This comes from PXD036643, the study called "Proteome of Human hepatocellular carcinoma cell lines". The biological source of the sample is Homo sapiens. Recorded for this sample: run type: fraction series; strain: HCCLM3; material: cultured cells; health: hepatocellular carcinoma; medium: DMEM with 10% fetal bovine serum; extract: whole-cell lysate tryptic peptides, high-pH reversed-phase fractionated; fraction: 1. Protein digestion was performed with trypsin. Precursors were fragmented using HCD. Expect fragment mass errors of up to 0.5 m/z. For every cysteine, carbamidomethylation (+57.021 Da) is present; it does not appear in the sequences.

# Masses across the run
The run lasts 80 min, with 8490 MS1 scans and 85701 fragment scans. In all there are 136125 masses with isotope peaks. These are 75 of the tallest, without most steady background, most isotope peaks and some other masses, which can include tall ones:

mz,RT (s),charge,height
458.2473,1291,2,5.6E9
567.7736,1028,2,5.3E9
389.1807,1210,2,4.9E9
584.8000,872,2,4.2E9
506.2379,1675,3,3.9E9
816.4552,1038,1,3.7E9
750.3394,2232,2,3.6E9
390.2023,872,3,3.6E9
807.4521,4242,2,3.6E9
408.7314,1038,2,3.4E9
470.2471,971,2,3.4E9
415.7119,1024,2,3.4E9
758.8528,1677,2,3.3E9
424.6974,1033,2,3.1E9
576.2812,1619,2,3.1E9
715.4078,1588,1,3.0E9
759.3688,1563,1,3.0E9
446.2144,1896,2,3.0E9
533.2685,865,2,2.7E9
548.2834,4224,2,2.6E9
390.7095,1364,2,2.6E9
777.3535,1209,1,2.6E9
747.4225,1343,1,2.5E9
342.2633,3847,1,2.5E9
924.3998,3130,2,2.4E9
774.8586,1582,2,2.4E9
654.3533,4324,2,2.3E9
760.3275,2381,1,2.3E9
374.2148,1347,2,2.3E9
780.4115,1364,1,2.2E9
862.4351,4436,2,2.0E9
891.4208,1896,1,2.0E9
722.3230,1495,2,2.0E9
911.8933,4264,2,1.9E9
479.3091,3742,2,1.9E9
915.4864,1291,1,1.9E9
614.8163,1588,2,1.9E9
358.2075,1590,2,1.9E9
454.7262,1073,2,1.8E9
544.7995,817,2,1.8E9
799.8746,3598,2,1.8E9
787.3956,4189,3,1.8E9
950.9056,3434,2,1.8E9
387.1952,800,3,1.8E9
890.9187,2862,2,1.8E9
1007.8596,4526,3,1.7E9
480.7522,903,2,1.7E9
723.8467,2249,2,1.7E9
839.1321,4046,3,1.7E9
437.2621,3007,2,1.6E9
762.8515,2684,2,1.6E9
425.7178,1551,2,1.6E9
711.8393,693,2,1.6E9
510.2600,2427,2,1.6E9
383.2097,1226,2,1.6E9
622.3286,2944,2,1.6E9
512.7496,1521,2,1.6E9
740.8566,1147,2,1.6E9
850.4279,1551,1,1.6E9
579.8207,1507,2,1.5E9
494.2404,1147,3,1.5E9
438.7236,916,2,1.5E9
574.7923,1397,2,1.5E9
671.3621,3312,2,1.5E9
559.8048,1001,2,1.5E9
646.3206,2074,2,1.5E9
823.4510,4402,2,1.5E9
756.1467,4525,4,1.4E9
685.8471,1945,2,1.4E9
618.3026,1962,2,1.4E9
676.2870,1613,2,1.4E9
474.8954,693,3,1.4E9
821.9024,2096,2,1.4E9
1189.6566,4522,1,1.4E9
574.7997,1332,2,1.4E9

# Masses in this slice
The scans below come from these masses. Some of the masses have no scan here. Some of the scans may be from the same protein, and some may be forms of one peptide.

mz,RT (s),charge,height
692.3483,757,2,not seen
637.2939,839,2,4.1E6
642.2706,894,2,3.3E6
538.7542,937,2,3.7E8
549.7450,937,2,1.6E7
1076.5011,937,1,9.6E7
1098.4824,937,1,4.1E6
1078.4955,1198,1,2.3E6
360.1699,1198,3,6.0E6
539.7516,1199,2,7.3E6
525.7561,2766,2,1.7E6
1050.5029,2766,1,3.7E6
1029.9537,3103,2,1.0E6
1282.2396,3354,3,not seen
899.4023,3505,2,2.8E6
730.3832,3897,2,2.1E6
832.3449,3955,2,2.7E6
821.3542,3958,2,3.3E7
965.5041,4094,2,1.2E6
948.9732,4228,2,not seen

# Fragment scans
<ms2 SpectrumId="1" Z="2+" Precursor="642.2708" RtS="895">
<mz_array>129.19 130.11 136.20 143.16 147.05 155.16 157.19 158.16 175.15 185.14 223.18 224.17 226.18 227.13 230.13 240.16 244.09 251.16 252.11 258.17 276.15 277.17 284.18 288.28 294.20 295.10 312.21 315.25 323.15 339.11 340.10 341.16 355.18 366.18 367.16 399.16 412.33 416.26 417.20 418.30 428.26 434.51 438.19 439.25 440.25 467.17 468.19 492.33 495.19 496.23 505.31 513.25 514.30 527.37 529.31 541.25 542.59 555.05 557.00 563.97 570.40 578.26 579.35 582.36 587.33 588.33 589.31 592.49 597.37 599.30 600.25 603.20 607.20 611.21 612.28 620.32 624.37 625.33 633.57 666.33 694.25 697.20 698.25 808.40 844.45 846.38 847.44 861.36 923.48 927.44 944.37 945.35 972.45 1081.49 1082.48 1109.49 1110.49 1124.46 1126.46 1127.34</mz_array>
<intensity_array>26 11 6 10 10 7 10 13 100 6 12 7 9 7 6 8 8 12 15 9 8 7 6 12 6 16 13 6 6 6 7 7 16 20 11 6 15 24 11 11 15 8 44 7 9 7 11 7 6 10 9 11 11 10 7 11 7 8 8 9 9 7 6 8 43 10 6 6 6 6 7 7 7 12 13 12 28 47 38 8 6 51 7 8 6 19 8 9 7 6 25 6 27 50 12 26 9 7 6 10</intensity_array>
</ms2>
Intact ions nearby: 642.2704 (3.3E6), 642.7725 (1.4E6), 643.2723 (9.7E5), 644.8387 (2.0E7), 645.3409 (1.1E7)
Peaks accounted for: 143.16 b2 | 157.19 y1-H2O | 158.16 y1-NH3 | 175.15 y1 | 294.20 y2-H2O | 312.21 y2 | 438.19 b5 | 439.25 b5 M+1 | 440.25 y3 | 467.17 a6 | 492.33 y8++ | 495.19 b6 | 582.36 b7 | 587.33 y4 | 588.33 y4 M+1 | 633.57 prec-H2O++ | 697.20 b8 | 698.25 b8 M+1 | 844.45 b9 | 846.38 y7 | 847.44 y7 M+1 | 944.37 a10 | 972.45 b10 | 1081.49 a11 | 1109.49 b11 | 1110.49 b11 M+1 | 1124.46 y10-NH3
Match: AAGTDGSDFQHR + a sodium ion in place of a proton (+21.982 Da) (site open)
P(correct): 90%
Close rivals: none found

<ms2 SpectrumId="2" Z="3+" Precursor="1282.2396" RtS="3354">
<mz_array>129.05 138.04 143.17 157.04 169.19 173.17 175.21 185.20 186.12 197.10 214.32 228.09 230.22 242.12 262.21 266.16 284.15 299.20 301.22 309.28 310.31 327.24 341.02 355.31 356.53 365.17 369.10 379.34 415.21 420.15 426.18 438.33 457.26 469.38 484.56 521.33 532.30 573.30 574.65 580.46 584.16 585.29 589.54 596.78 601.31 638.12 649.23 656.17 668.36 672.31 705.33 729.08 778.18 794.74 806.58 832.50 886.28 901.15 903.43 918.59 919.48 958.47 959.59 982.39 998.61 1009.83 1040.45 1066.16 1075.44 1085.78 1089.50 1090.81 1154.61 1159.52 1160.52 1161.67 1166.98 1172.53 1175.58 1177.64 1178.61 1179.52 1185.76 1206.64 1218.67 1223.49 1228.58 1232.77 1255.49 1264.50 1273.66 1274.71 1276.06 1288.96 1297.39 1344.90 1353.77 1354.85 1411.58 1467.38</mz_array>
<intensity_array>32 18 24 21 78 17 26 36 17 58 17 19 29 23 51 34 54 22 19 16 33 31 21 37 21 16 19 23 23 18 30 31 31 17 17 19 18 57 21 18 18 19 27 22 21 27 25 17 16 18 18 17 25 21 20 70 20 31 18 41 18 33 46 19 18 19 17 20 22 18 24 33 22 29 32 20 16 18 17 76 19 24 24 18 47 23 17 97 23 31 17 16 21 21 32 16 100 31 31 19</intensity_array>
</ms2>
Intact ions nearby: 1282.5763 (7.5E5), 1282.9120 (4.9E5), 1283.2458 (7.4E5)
Peaks accounted for: 143.17 b2 | 175.21 y1 | 230.22 b3 | 309.28 b4-H2O | 327.24 b4 | 426.18 b5 | 573.30 y4 | 589.54 y10++ | 832.50 y15++ | 918.59 y7 | 919.48 y7 M+1 | 982.39 y18++ | 1090.81 y20++ | 1154.61 y21++ | 1177.64 y10 | 1178.61 y10 M+1 | 1232.77 y23++ | 1297.39 y24++ | 1353.77 y25++ | 1411.58 y26++
Match: AASPVLQEDIDIEGVQSEGQDNGAEDSGDTEDELRR
P(correct): 90%
Close rivals: none found

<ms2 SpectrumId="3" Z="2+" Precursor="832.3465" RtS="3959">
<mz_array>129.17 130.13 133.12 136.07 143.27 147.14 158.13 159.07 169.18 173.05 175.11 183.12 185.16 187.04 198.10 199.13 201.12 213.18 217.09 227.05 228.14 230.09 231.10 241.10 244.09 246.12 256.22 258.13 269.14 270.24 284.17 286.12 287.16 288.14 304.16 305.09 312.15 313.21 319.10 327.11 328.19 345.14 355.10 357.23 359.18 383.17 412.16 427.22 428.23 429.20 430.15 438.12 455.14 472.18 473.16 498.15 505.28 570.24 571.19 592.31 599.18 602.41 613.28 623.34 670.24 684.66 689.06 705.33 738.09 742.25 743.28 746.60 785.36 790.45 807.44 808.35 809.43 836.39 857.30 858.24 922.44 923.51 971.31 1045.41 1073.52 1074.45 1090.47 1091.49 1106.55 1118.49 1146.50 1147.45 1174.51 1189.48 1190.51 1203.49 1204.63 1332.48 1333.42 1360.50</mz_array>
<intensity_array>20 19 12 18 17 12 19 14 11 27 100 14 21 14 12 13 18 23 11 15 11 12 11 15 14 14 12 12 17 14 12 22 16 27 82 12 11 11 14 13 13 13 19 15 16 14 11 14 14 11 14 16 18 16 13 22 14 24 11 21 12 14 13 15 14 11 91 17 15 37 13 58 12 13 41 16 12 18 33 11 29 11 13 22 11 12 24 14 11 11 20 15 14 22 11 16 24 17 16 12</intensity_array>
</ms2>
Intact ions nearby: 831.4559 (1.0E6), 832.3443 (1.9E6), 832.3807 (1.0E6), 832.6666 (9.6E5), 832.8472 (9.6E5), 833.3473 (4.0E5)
Peaks accounted for: 158.13 y1-NH3 | 173.05 b2 | 175.11 y1 | 286.12 y2-H2O | 288.14 b3 | 304.16 y2 | 327.11 b4-H2O | 345.14 b4 | 430.15 a5 | 689.06 y11++ | 742.25 b7 | 743.28 b7 M+1 | 746.60 y12++ | 807.44 y6 | 808.35 y6 M+1 | 857.30 b8 | 858.24 b8 M+1 | 922.44 y7 | 923.51 y7 M+1 | 971.31 b9 | 1118.49 b10 | 1189.48 y9-NH3 | 1190.51 y9-NH3 M+1 | 1360.50 b12
Match: GDDGIFDDNFIEER + a sodium ion in place of a proton (+21.982 Da) (site open)
P(correct): 90%
Close rivals: none found

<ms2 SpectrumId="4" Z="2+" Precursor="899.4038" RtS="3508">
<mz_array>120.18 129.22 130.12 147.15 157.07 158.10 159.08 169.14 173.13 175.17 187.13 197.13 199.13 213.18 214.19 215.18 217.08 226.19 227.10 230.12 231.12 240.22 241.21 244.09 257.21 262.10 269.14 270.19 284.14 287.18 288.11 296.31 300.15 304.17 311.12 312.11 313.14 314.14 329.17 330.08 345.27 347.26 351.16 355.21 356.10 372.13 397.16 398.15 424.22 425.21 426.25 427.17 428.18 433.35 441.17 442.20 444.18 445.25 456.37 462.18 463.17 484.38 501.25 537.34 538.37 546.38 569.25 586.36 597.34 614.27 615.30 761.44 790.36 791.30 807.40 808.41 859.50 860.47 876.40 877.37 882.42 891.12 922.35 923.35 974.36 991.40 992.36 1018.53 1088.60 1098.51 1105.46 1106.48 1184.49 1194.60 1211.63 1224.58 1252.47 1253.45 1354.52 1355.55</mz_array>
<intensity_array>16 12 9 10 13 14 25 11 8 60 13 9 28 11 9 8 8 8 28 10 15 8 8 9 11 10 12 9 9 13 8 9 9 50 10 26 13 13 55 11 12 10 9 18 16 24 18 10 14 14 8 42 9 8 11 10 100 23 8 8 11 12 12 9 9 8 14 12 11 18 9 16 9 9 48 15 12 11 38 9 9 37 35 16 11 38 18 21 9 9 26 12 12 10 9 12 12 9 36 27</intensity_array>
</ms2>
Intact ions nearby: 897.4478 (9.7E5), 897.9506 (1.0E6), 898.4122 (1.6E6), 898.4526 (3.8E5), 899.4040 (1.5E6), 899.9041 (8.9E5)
Relative to scan 3, this peptide measures about 134.11 Da heavier. Shared peaks include scan 3's y1, y2, y6 and y7. Moved by the same mass: scan 3's b7 to 876.40 (b8 here), b8 to 991.40 (b9 here), b9 to 1105.46 (b10 here), b10 to 1252.47 (b11 here).
Peaks accounted for: 120.18 immonium F | 157.07 y1-H2O | 158.10 y1-NH3 | 175.17 y1 | 197.13 b2-NH3 | 287.18 y2-NH3 | 304.17 y2 | 311.12 b3-H2O | 312.11 b3-NH3 | 329.17 b3 | 427.17 b4-NH3 | 428.18 b4-NH3 M+1 | 433.35 y3 | 444.18 b4 | 445.25 b4 M+1 | 501.25 b5 | 546.38 y4 | 586.36 a6 | 597.34 b6-NH3 | 614.27 b6 | 615.30 b6 M+1 | 761.44 b7 | 790.36 y6-NH3 | 807.40 y6 | 808.41 y6 M+1 | 876.40 b8 | 877.37 b8 M+1 | 922.35 y7 | 923.35 y7 M+1 | 974.36 b9-NH3 | 991.40 b9 | 992.36 b9 M+1 | 1105.46 b10 | 1106.48 b10 M+1 | 1184.49 y9 | 1252.47 b11 | 1253.45 b11 M+1 | 1354.52 y11 | 1355.55 y11 M+1
Match: RGDDGIFDDNFIEER
P(correct): 99%
Close rivals: none found

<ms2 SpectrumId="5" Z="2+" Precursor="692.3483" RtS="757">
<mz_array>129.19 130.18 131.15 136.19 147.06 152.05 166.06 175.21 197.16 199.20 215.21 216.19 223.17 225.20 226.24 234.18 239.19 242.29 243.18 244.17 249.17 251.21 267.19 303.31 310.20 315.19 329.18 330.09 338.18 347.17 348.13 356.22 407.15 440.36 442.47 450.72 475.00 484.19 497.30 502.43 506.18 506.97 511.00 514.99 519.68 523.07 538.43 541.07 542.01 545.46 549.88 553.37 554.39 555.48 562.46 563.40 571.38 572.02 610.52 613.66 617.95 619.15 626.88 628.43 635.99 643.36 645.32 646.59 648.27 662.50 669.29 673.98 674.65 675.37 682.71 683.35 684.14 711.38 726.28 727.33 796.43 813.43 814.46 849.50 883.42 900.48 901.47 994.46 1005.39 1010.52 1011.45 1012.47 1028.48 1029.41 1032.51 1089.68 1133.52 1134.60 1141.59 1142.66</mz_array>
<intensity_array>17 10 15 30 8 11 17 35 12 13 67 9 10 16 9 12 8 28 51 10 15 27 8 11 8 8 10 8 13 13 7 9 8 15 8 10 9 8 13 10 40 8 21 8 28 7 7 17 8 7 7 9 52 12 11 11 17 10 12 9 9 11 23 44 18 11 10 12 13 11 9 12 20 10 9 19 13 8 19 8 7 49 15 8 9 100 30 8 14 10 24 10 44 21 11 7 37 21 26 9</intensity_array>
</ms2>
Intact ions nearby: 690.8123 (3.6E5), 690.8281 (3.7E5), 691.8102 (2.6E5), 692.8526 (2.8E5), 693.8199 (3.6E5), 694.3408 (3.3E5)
Peaks accounted for: 175.21 y1 | 215.21 a2 | 225.20 b2-H2O | 243.18 b2 | 303.31 y2 | 338.18 b3-H2O | 356.22 b3 | 440.36 y3 | 450.72 y8++ | 484.19 b4 | 514.99 y9++ | 553.37 b5-H2O | 554.39 y4 | 555.48 y4 M+1 | 571.38 b5 | 669.29 y5 | 683.35 prec-H2O++ | 726.28 y6 | 727.33 y6 M+1 | 796.43 y7-NH3 | 813.43 y7 | 814.46 y7 M+1 | 883.42 y8-NH3 | 900.48 y8 | 901.47 y8 M+1 | 1010.52 y9-H2O | 1011.45 y9-NH3 | 1012.47 y9-NH3 M+1 | 1028.48 y9 | 1029.41 y9 M+1 | 1141.59 y10 | 1142.66 y10 M+1
Match: ELLQSSGDNHKR
P(correct): 99%
Close rivals: none found

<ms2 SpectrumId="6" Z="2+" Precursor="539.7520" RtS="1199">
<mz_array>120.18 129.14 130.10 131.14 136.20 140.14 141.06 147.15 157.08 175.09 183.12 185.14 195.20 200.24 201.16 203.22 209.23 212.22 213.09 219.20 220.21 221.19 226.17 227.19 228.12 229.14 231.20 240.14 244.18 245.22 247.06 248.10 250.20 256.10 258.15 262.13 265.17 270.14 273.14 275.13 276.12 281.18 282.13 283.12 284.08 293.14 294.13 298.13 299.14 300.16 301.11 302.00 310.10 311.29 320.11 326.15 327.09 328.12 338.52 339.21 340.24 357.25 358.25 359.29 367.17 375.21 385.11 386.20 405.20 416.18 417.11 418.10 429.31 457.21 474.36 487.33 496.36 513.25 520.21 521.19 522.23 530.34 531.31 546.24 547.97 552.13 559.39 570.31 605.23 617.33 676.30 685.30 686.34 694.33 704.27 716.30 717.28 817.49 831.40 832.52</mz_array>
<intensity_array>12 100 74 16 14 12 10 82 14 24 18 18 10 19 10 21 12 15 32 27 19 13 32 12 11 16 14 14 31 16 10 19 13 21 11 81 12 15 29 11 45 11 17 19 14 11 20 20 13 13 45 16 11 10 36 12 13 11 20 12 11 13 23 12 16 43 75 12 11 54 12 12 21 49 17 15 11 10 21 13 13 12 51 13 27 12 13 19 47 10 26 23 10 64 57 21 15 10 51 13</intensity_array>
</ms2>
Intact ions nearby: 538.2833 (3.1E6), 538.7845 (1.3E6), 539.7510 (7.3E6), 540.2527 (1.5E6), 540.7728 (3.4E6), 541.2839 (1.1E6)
Peaks accounted for: 129.14 y1-H2O | 147.15 y1 | 248.10 b2 | 262.13 y2 | 357.25 y3-H2O or a3 | 367.17 b3-H2O | 375.21 y3 | 385.11 b3 | 386.20 b3 M+1 | 416.18 y7++ | 474.36 y4 | 531.31 y5 | 605.23 b5 | 694.33 y6 | 704.27 b6 | 831.40 y7 | 832.52 y7 M+1
Match: SCHYGVIDK
P(correct): 99%
Close rivals: none found

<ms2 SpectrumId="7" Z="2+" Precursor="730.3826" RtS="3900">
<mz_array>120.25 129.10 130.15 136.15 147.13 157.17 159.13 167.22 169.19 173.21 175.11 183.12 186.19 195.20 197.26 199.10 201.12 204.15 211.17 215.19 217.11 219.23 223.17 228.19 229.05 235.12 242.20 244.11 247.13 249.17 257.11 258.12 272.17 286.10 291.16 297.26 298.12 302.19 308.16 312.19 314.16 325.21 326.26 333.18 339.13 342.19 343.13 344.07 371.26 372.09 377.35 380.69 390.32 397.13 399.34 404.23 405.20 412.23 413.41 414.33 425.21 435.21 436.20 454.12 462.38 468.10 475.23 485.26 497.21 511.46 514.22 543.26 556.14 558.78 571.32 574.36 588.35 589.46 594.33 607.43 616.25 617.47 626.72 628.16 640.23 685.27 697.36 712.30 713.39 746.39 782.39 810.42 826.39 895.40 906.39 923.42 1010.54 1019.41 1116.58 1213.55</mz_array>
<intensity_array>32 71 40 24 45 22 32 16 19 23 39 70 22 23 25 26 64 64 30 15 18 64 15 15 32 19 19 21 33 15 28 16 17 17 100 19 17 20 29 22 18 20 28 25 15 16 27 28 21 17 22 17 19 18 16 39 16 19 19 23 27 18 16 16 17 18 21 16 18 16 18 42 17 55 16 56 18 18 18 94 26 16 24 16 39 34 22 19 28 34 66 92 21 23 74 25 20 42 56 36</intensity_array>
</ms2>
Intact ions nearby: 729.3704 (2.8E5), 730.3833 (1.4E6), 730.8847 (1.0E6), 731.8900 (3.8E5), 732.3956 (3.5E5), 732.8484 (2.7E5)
Peaks accounted for: 120.25 immonium F | 129.10 y1-H2O | 147.13 y1 | 204.15 y2 | 219.23 a2 | 229.05 b2-H2O | 247.13 b2 | 291.16 y3 | 326.26 b3-H2O | 344.07 b3 | 404.23 y4 | 558.78 y11++ | 574.36 y6 | 607.43 y12++ | 746.39 y8 | 906.39 y9 | 1019.41 y10 | 1116.58 y11 | 1213.55 y12
Match: VFPPLCGDGLLSGK
P(correct): 99%
Close rivals: none found

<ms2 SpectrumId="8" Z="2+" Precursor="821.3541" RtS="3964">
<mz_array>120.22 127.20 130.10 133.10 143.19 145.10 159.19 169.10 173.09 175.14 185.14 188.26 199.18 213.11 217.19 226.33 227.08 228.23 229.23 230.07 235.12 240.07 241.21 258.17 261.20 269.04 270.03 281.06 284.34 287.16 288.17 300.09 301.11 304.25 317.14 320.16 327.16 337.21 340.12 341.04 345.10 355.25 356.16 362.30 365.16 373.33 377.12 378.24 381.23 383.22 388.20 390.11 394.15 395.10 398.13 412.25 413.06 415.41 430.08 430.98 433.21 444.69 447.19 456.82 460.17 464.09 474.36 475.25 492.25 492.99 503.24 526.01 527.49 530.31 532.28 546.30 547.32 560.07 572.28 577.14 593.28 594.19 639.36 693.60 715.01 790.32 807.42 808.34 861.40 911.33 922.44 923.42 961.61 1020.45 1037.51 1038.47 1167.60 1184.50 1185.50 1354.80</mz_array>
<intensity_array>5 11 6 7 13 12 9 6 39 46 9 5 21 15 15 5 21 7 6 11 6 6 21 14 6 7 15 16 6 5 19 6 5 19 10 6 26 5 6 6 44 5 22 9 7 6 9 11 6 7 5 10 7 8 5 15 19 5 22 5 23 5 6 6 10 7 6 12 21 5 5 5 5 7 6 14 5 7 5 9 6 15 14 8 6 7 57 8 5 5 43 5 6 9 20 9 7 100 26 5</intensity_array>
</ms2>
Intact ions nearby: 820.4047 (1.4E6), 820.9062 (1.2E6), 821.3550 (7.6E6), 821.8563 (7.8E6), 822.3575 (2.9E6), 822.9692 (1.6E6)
Compared with scan 3, the neutral mass is about 21.98 Da lighter. Recurring here: scan 3's b2, b3, b4, y1, y2, y6 and y7.
Peaks accounted for: 120.22 immonium F | 145.10 a2 | 173.09 b2 | 175.14 y1 | 270.03 b3-H2O | 287.16 y2-NH3 | 288.17 b3 | 304.25 y2 | 317.14 a4 | 327.16 b4-H2O | 345.10 b4 | 433.21 y3 | 546.30 y4 | 547.32 y4 M+1 | 790.32 y6-NH3 | 807.42 y6 | 808.34 y6 M+1 | 922.44 y7 | 923.42 y7 M+1 | 1020.45 y8-NH3 | 1037.51 y8 | 1038.47 y8 M+1 | 1167.60 y9-NH3 | 1184.50 y9 | 1185.50 y9 M+1
Match: GDDGIFDDNFIEER
P(correct): 99%
Close rivals: none found

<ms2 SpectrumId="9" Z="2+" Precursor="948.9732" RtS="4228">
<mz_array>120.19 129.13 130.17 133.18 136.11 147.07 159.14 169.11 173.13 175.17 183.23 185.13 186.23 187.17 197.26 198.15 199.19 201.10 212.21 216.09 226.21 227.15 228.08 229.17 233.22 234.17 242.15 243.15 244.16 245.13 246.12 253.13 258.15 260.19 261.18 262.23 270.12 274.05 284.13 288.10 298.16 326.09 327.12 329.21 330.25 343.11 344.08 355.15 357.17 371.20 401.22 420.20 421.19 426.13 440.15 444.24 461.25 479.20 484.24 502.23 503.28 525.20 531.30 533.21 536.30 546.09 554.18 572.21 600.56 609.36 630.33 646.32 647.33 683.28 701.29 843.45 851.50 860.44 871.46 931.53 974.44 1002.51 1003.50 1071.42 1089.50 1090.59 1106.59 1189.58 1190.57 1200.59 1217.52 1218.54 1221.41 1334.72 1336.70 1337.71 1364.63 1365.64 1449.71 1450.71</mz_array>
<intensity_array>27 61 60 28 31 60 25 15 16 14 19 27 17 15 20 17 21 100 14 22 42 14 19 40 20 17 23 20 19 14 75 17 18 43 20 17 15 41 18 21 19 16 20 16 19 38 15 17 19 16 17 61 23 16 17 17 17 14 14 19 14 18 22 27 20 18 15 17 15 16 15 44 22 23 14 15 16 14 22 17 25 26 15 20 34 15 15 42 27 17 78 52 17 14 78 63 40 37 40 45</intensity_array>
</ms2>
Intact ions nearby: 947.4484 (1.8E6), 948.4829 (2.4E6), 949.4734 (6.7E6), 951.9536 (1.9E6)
Peaks accounted for: 120.19 immonium F | 129.13 y1-H2O | 147.07 y1 | 201.10 a2 | 229.17 b2 | 242.15 y2-H2O | 260.19 y2 | 326.09 b3-NH3 | 343.11 b3 | 420.20 y3 | 421.19 y3 M+1 | 533.21 y4 | 646.32 b5 | 647.33 b5 M+1 | 843.45 a7 | 871.46 b7 | 974.44 a8 | 1002.51 b8 | 1003.50 b8 M+1 | 1071.42 b9-H2O | 1089.50 b9 | 1090.59 b9 M+1 | 1200.59 b10-NH3 | 1217.52 b10 | 1218.54 b10 M+1 | 1364.63 b11 | 1365.64 b11 M+1
Match: DINFRPQMSQFLCLK
P(correct): 99%
Close rivals: none found

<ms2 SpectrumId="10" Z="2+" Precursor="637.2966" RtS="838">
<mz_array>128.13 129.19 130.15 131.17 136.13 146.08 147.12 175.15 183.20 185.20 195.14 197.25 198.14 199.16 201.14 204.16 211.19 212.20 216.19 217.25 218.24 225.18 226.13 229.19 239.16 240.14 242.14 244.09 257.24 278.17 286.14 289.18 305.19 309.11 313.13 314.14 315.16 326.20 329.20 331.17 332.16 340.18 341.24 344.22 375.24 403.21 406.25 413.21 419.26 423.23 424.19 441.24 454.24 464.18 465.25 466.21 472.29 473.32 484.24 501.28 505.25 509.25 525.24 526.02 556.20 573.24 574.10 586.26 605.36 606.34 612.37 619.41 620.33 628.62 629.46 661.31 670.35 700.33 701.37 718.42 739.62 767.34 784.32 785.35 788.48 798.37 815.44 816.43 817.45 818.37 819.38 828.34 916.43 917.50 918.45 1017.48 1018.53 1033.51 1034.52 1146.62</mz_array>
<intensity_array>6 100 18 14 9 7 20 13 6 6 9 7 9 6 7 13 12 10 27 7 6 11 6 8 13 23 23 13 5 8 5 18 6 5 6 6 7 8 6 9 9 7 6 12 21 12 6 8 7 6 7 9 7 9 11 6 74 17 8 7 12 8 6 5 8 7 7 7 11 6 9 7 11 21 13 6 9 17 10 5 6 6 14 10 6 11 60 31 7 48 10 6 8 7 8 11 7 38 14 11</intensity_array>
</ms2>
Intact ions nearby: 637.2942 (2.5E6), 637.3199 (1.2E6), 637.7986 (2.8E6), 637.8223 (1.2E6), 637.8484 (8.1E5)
Peaks accounted for: 129.19 y1-H2O | 147.12 y1 | 229.19 a2 | 239.16 b2-H2O | 240.14 b2-NH3 | 257.24 b2 | 278.17 y2 | 340.18 b3-H2O | 375.24 y3 | 441.24 b4-H2O | 454.24 y4-H2O | 472.29 y4 | 473.32 y4 M+1 | 509.25 y9++ | 556.20 b5-H2O | 586.26 y5 | 670.35 b6-H2O | 700.33 y6 | 701.37 y6 M+1 | 784.32 b7-H2O | 798.37 y7-NH3 | 815.44 y7 | 816.43 y7 M+1 | 916.43 y8 | 1017.48 y9 | 1018.53 y9 M+1
Match: QQTTDNNPPMK
P(correct): 99%
Close rivals: none found

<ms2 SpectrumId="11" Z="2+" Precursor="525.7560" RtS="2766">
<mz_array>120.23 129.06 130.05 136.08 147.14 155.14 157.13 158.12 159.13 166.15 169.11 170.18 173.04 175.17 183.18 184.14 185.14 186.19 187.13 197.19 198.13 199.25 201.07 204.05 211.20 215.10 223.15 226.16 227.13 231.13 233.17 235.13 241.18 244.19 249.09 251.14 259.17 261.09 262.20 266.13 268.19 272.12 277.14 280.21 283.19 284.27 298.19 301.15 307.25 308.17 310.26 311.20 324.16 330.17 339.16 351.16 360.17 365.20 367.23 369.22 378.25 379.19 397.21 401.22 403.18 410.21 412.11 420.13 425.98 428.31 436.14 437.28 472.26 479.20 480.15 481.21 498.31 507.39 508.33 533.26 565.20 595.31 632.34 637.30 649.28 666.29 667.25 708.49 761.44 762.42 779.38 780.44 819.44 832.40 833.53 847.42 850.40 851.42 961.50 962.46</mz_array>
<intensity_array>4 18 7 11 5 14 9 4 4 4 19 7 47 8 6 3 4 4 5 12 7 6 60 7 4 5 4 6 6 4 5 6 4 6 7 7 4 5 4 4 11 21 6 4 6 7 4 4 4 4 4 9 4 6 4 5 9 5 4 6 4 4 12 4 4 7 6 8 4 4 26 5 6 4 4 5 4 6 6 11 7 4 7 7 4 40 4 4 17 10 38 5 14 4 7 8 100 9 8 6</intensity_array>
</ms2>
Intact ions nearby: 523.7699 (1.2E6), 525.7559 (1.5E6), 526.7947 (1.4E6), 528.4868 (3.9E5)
Peaks accounted for: 173.04 a2 | 201.07 b2 | 204.05 y2 | 244.19 a3 | 272.12 b3 | 367.23 b4-H2O | 397.21 y4-NH3 | 565.20 y5 | 637.30 b6 | 649.28 y6-NH3 | 666.29 y6 | 667.25 y6 M+1 | 761.44 y7-H2O | 762.42 y7-H2O M+1 | 779.38 y7 | 780.44 y7 M+1 | 819.44 a8 | 832.40 y8-H2O | 847.42 b8 | 850.40 y8 | 851.42 y8 M+1
Match: AEALTEPLNA plus a sodium ion in place of a proton (+21.982 Da), site not determined
P(correct): 90%
Close rivals: none found

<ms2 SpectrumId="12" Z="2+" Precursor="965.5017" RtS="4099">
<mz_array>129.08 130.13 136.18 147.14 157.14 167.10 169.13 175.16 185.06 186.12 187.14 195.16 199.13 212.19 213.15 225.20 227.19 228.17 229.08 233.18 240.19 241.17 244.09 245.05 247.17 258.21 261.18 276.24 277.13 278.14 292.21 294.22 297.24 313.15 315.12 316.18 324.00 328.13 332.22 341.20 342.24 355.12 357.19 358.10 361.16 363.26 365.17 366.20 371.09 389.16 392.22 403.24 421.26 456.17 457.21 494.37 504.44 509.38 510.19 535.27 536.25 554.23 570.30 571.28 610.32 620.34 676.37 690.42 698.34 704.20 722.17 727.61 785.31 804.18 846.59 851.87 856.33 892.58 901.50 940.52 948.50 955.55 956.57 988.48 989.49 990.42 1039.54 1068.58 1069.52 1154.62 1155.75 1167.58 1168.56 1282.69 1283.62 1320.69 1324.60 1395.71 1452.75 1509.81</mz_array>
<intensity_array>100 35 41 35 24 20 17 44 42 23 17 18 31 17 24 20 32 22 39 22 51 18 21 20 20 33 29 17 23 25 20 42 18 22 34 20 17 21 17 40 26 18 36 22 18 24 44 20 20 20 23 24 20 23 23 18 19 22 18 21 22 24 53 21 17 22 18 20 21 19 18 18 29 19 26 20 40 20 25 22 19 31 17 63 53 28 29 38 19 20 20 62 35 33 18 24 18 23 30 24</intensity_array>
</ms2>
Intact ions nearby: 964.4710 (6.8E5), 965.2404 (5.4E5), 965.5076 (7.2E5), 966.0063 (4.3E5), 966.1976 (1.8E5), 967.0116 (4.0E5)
Peaks accounted for: none
Match: unassigned

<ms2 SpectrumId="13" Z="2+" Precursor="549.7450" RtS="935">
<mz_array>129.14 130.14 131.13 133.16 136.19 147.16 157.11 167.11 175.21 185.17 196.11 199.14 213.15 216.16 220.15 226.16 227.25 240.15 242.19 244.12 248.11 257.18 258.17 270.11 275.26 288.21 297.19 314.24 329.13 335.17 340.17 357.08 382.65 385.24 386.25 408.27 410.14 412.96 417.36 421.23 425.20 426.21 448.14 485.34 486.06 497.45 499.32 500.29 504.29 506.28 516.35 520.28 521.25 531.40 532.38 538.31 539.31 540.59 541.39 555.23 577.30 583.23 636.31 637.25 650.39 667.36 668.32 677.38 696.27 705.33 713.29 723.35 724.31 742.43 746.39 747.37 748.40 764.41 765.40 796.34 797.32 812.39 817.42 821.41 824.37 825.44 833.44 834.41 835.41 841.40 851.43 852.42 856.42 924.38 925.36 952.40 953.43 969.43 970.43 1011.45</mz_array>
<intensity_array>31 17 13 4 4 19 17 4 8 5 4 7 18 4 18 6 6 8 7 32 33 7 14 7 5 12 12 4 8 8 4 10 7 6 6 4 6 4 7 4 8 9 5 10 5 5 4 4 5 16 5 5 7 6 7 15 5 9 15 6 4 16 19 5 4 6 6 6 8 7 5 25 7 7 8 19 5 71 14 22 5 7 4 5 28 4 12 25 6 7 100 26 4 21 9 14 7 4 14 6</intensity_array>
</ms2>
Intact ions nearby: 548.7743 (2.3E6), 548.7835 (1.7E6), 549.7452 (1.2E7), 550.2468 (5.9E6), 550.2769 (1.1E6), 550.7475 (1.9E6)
Peaks accounted for: 129.14 y1-H2O | 147.16 y1 | 220.15 a2 | 248.11 b2 | 257.18 y2-H2O | 258.17 y2-NH3 | 275.26 y2 | 335.17 b3 | 385.24 y3-H2O | 426.21 y7++ | 499.32 y4-NH3 | 506.28 y8++ | 516.35 y4 | 555.23 a5 | 583.23 b5 | 650.39 y5-NH3 | 667.36 y5 | 696.27 b6 | 746.39 y6-H2O | 747.37 y6-NH3 | 748.40 y6-NH3 M+1 | 764.41 y6 | 765.40 y6 M+1 | 796.34 a7 | 824.37 b7 | 825.44 b7 M+1 | 833.44 y7-H2O | 834.41 y7-NH3 | 835.41 y7-NH3 M+1 | 851.43 y7 | 852.42 y7 M+1 | 924.38 a8 | 952.40 b8 | 953.43 b8 M+1 | 1011.45 y8
Match: SCSPELQQK with a sodium ion in place of a proton (+21.982 Da); the site is not settled
P(correct): 90%
Close rivals: none found

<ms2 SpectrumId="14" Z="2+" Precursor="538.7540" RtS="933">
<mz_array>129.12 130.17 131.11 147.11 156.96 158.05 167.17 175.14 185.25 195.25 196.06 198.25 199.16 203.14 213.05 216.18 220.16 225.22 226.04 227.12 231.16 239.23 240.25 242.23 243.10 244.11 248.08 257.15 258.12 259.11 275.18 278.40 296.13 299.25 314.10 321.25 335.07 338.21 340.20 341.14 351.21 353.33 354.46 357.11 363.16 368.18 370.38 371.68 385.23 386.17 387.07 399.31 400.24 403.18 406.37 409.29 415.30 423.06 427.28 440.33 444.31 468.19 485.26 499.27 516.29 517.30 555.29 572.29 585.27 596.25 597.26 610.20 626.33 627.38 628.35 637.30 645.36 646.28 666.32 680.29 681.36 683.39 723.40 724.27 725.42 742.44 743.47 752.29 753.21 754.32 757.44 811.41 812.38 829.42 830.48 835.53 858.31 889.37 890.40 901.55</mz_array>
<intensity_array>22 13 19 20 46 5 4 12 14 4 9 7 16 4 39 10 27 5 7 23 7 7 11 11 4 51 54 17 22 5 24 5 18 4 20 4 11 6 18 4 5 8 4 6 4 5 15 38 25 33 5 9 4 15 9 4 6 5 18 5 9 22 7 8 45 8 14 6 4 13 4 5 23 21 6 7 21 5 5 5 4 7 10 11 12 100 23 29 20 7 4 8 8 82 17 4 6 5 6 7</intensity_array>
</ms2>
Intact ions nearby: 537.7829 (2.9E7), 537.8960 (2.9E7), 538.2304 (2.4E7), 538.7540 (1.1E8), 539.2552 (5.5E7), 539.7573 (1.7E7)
Against scan 13, this peptide measures about 21.98 Da lighter. The peaks in common include scan 13's b2, b3, y1, y2 and y4. Shifted by that mass: scan 13's y5 to 645.36, y6 to 742.44, y7 to 829.42.
Peaks accounted for: 129.12 y1-H2O | 147.11 y1 | 220.16 a2 | 248.08 b2 | 257.15 y2-H2O | 258.12 y2-NH3 | 275.18 y2 | 335.07 b3 | 371.68 y6++ | 385.23 y3-H2O | 386.17 y3-NH3 | 387.07 y3-NH3 M+1 | 403.18 y3 | 499.27 y4-NH3 | 516.29 y4 | 517.30 y4 M+1 | 645.36 y5 | 725.42 y6-NH3 | 742.44 y6 | 743.47 y6 M+1 | 811.41 y7-H2O | 812.38 y7-NH3 | 829.42 y7 | 830.48 y7 M+1
Match: SCSPELQQK
P(correct): 99%
Close rivals: none found

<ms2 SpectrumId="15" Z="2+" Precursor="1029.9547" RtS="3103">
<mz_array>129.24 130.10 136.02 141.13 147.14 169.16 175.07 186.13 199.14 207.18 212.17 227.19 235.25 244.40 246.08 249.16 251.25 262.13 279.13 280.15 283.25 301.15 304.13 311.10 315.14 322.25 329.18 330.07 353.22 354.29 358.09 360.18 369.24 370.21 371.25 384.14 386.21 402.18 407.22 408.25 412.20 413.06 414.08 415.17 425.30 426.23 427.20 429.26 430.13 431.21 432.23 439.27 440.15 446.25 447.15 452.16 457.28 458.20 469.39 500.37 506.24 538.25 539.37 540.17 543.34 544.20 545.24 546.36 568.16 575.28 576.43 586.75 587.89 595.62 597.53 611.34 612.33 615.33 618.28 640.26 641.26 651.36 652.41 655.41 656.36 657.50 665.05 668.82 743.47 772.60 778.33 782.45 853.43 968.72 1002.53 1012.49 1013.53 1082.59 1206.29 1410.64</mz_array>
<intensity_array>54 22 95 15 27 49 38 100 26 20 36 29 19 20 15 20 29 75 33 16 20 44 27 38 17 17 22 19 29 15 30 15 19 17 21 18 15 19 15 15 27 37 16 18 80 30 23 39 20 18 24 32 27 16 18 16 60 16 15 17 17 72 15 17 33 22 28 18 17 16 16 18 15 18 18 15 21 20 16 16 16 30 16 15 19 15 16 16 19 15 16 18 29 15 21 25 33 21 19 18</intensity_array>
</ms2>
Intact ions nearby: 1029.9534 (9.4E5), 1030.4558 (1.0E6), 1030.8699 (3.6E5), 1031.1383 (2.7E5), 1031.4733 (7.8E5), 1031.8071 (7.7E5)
Peaks accounted for: 136.02 immonium Y | 147.14 y1 | 186.13 b2 | 262.13 y2 | 407.22 y3-H2O | 425.30 y3 | 426.23 y3 M+1 | 446.25 b4-H2O | 447.15 b4-NH3 | 538.25 y4 | 539.37 y4 M+1 | 641.26 y11++ | 651.36 y5 | 652.41 y5 M+1 | 778.33 b7 | 782.45 y6 | 853.43 y7 | 1082.59 y9 | 1410.64 y12
Match: GQYDGQEAQNDAMILYDK
P(correct): 98%
Close rivals: none found

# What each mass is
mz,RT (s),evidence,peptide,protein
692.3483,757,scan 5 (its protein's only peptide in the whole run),ELLQSSGDNHKR,PARP16 (rests on one peptide)
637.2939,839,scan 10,QQTTDNNPPMK,RMND5A
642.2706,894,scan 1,AAGTDGSDFQHR with a sodium ion in place of a proton (+21.982 Da); the site is not settled,JAGN1
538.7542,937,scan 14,SCSPELQQK,CBR1
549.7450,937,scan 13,"SCSPELQQK, carrying a sodium ion in place of a proton (+21.982 Da) at an undetermined site",CBR1
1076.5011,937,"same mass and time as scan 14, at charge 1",SCSPELQQK,CBR1
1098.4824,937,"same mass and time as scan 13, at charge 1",SCSPELQQK with a sodium ion in place of a proton (+21.982 Da) (unlocalised),CBR1
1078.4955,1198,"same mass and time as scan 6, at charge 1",SCHYGVIDK,MOSPD1
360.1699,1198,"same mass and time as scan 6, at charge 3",SCHYGVIDK,MOSPD1
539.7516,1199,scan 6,SCHYGVIDK,MOSPD1
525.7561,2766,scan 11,AEALTEPLNA with a sodium ion in place of a proton (+21.982 Da); the site is not settled,CMTM6
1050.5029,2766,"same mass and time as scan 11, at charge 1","AEALTEPLNA and a sodium ion in place of a proton (+21.982 Da), position not fixed by the fragments",CMTM6
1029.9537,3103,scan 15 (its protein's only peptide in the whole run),GQYDGQEAQNDAMILYDK,AKAP10 (rests on one peptide)
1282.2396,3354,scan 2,AASPVLQEDIDIEGVQSEGQDNGAEDSGDTEDELRR,XRCC1
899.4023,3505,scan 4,RGDDGIFDDNFIEER,SNX3
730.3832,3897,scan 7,VFPPLCGDGLLSGK,PNO1
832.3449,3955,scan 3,"GDDGIFDDNFIEER and a sodium ion in place of a proton (+21.982 Da), position not fixed by the fragments",SNX3
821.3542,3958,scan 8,GDDGIFDDNFIEER,SNX3
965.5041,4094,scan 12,unknown,-
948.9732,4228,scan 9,DINFRPQMSQFLCLK,VAV2

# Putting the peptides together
- Scans 3, 4 and 8: 2 peptides of Sorting nexin-3 (SNX3, O60493). These scans cover residues 104-118 of its 162 residues.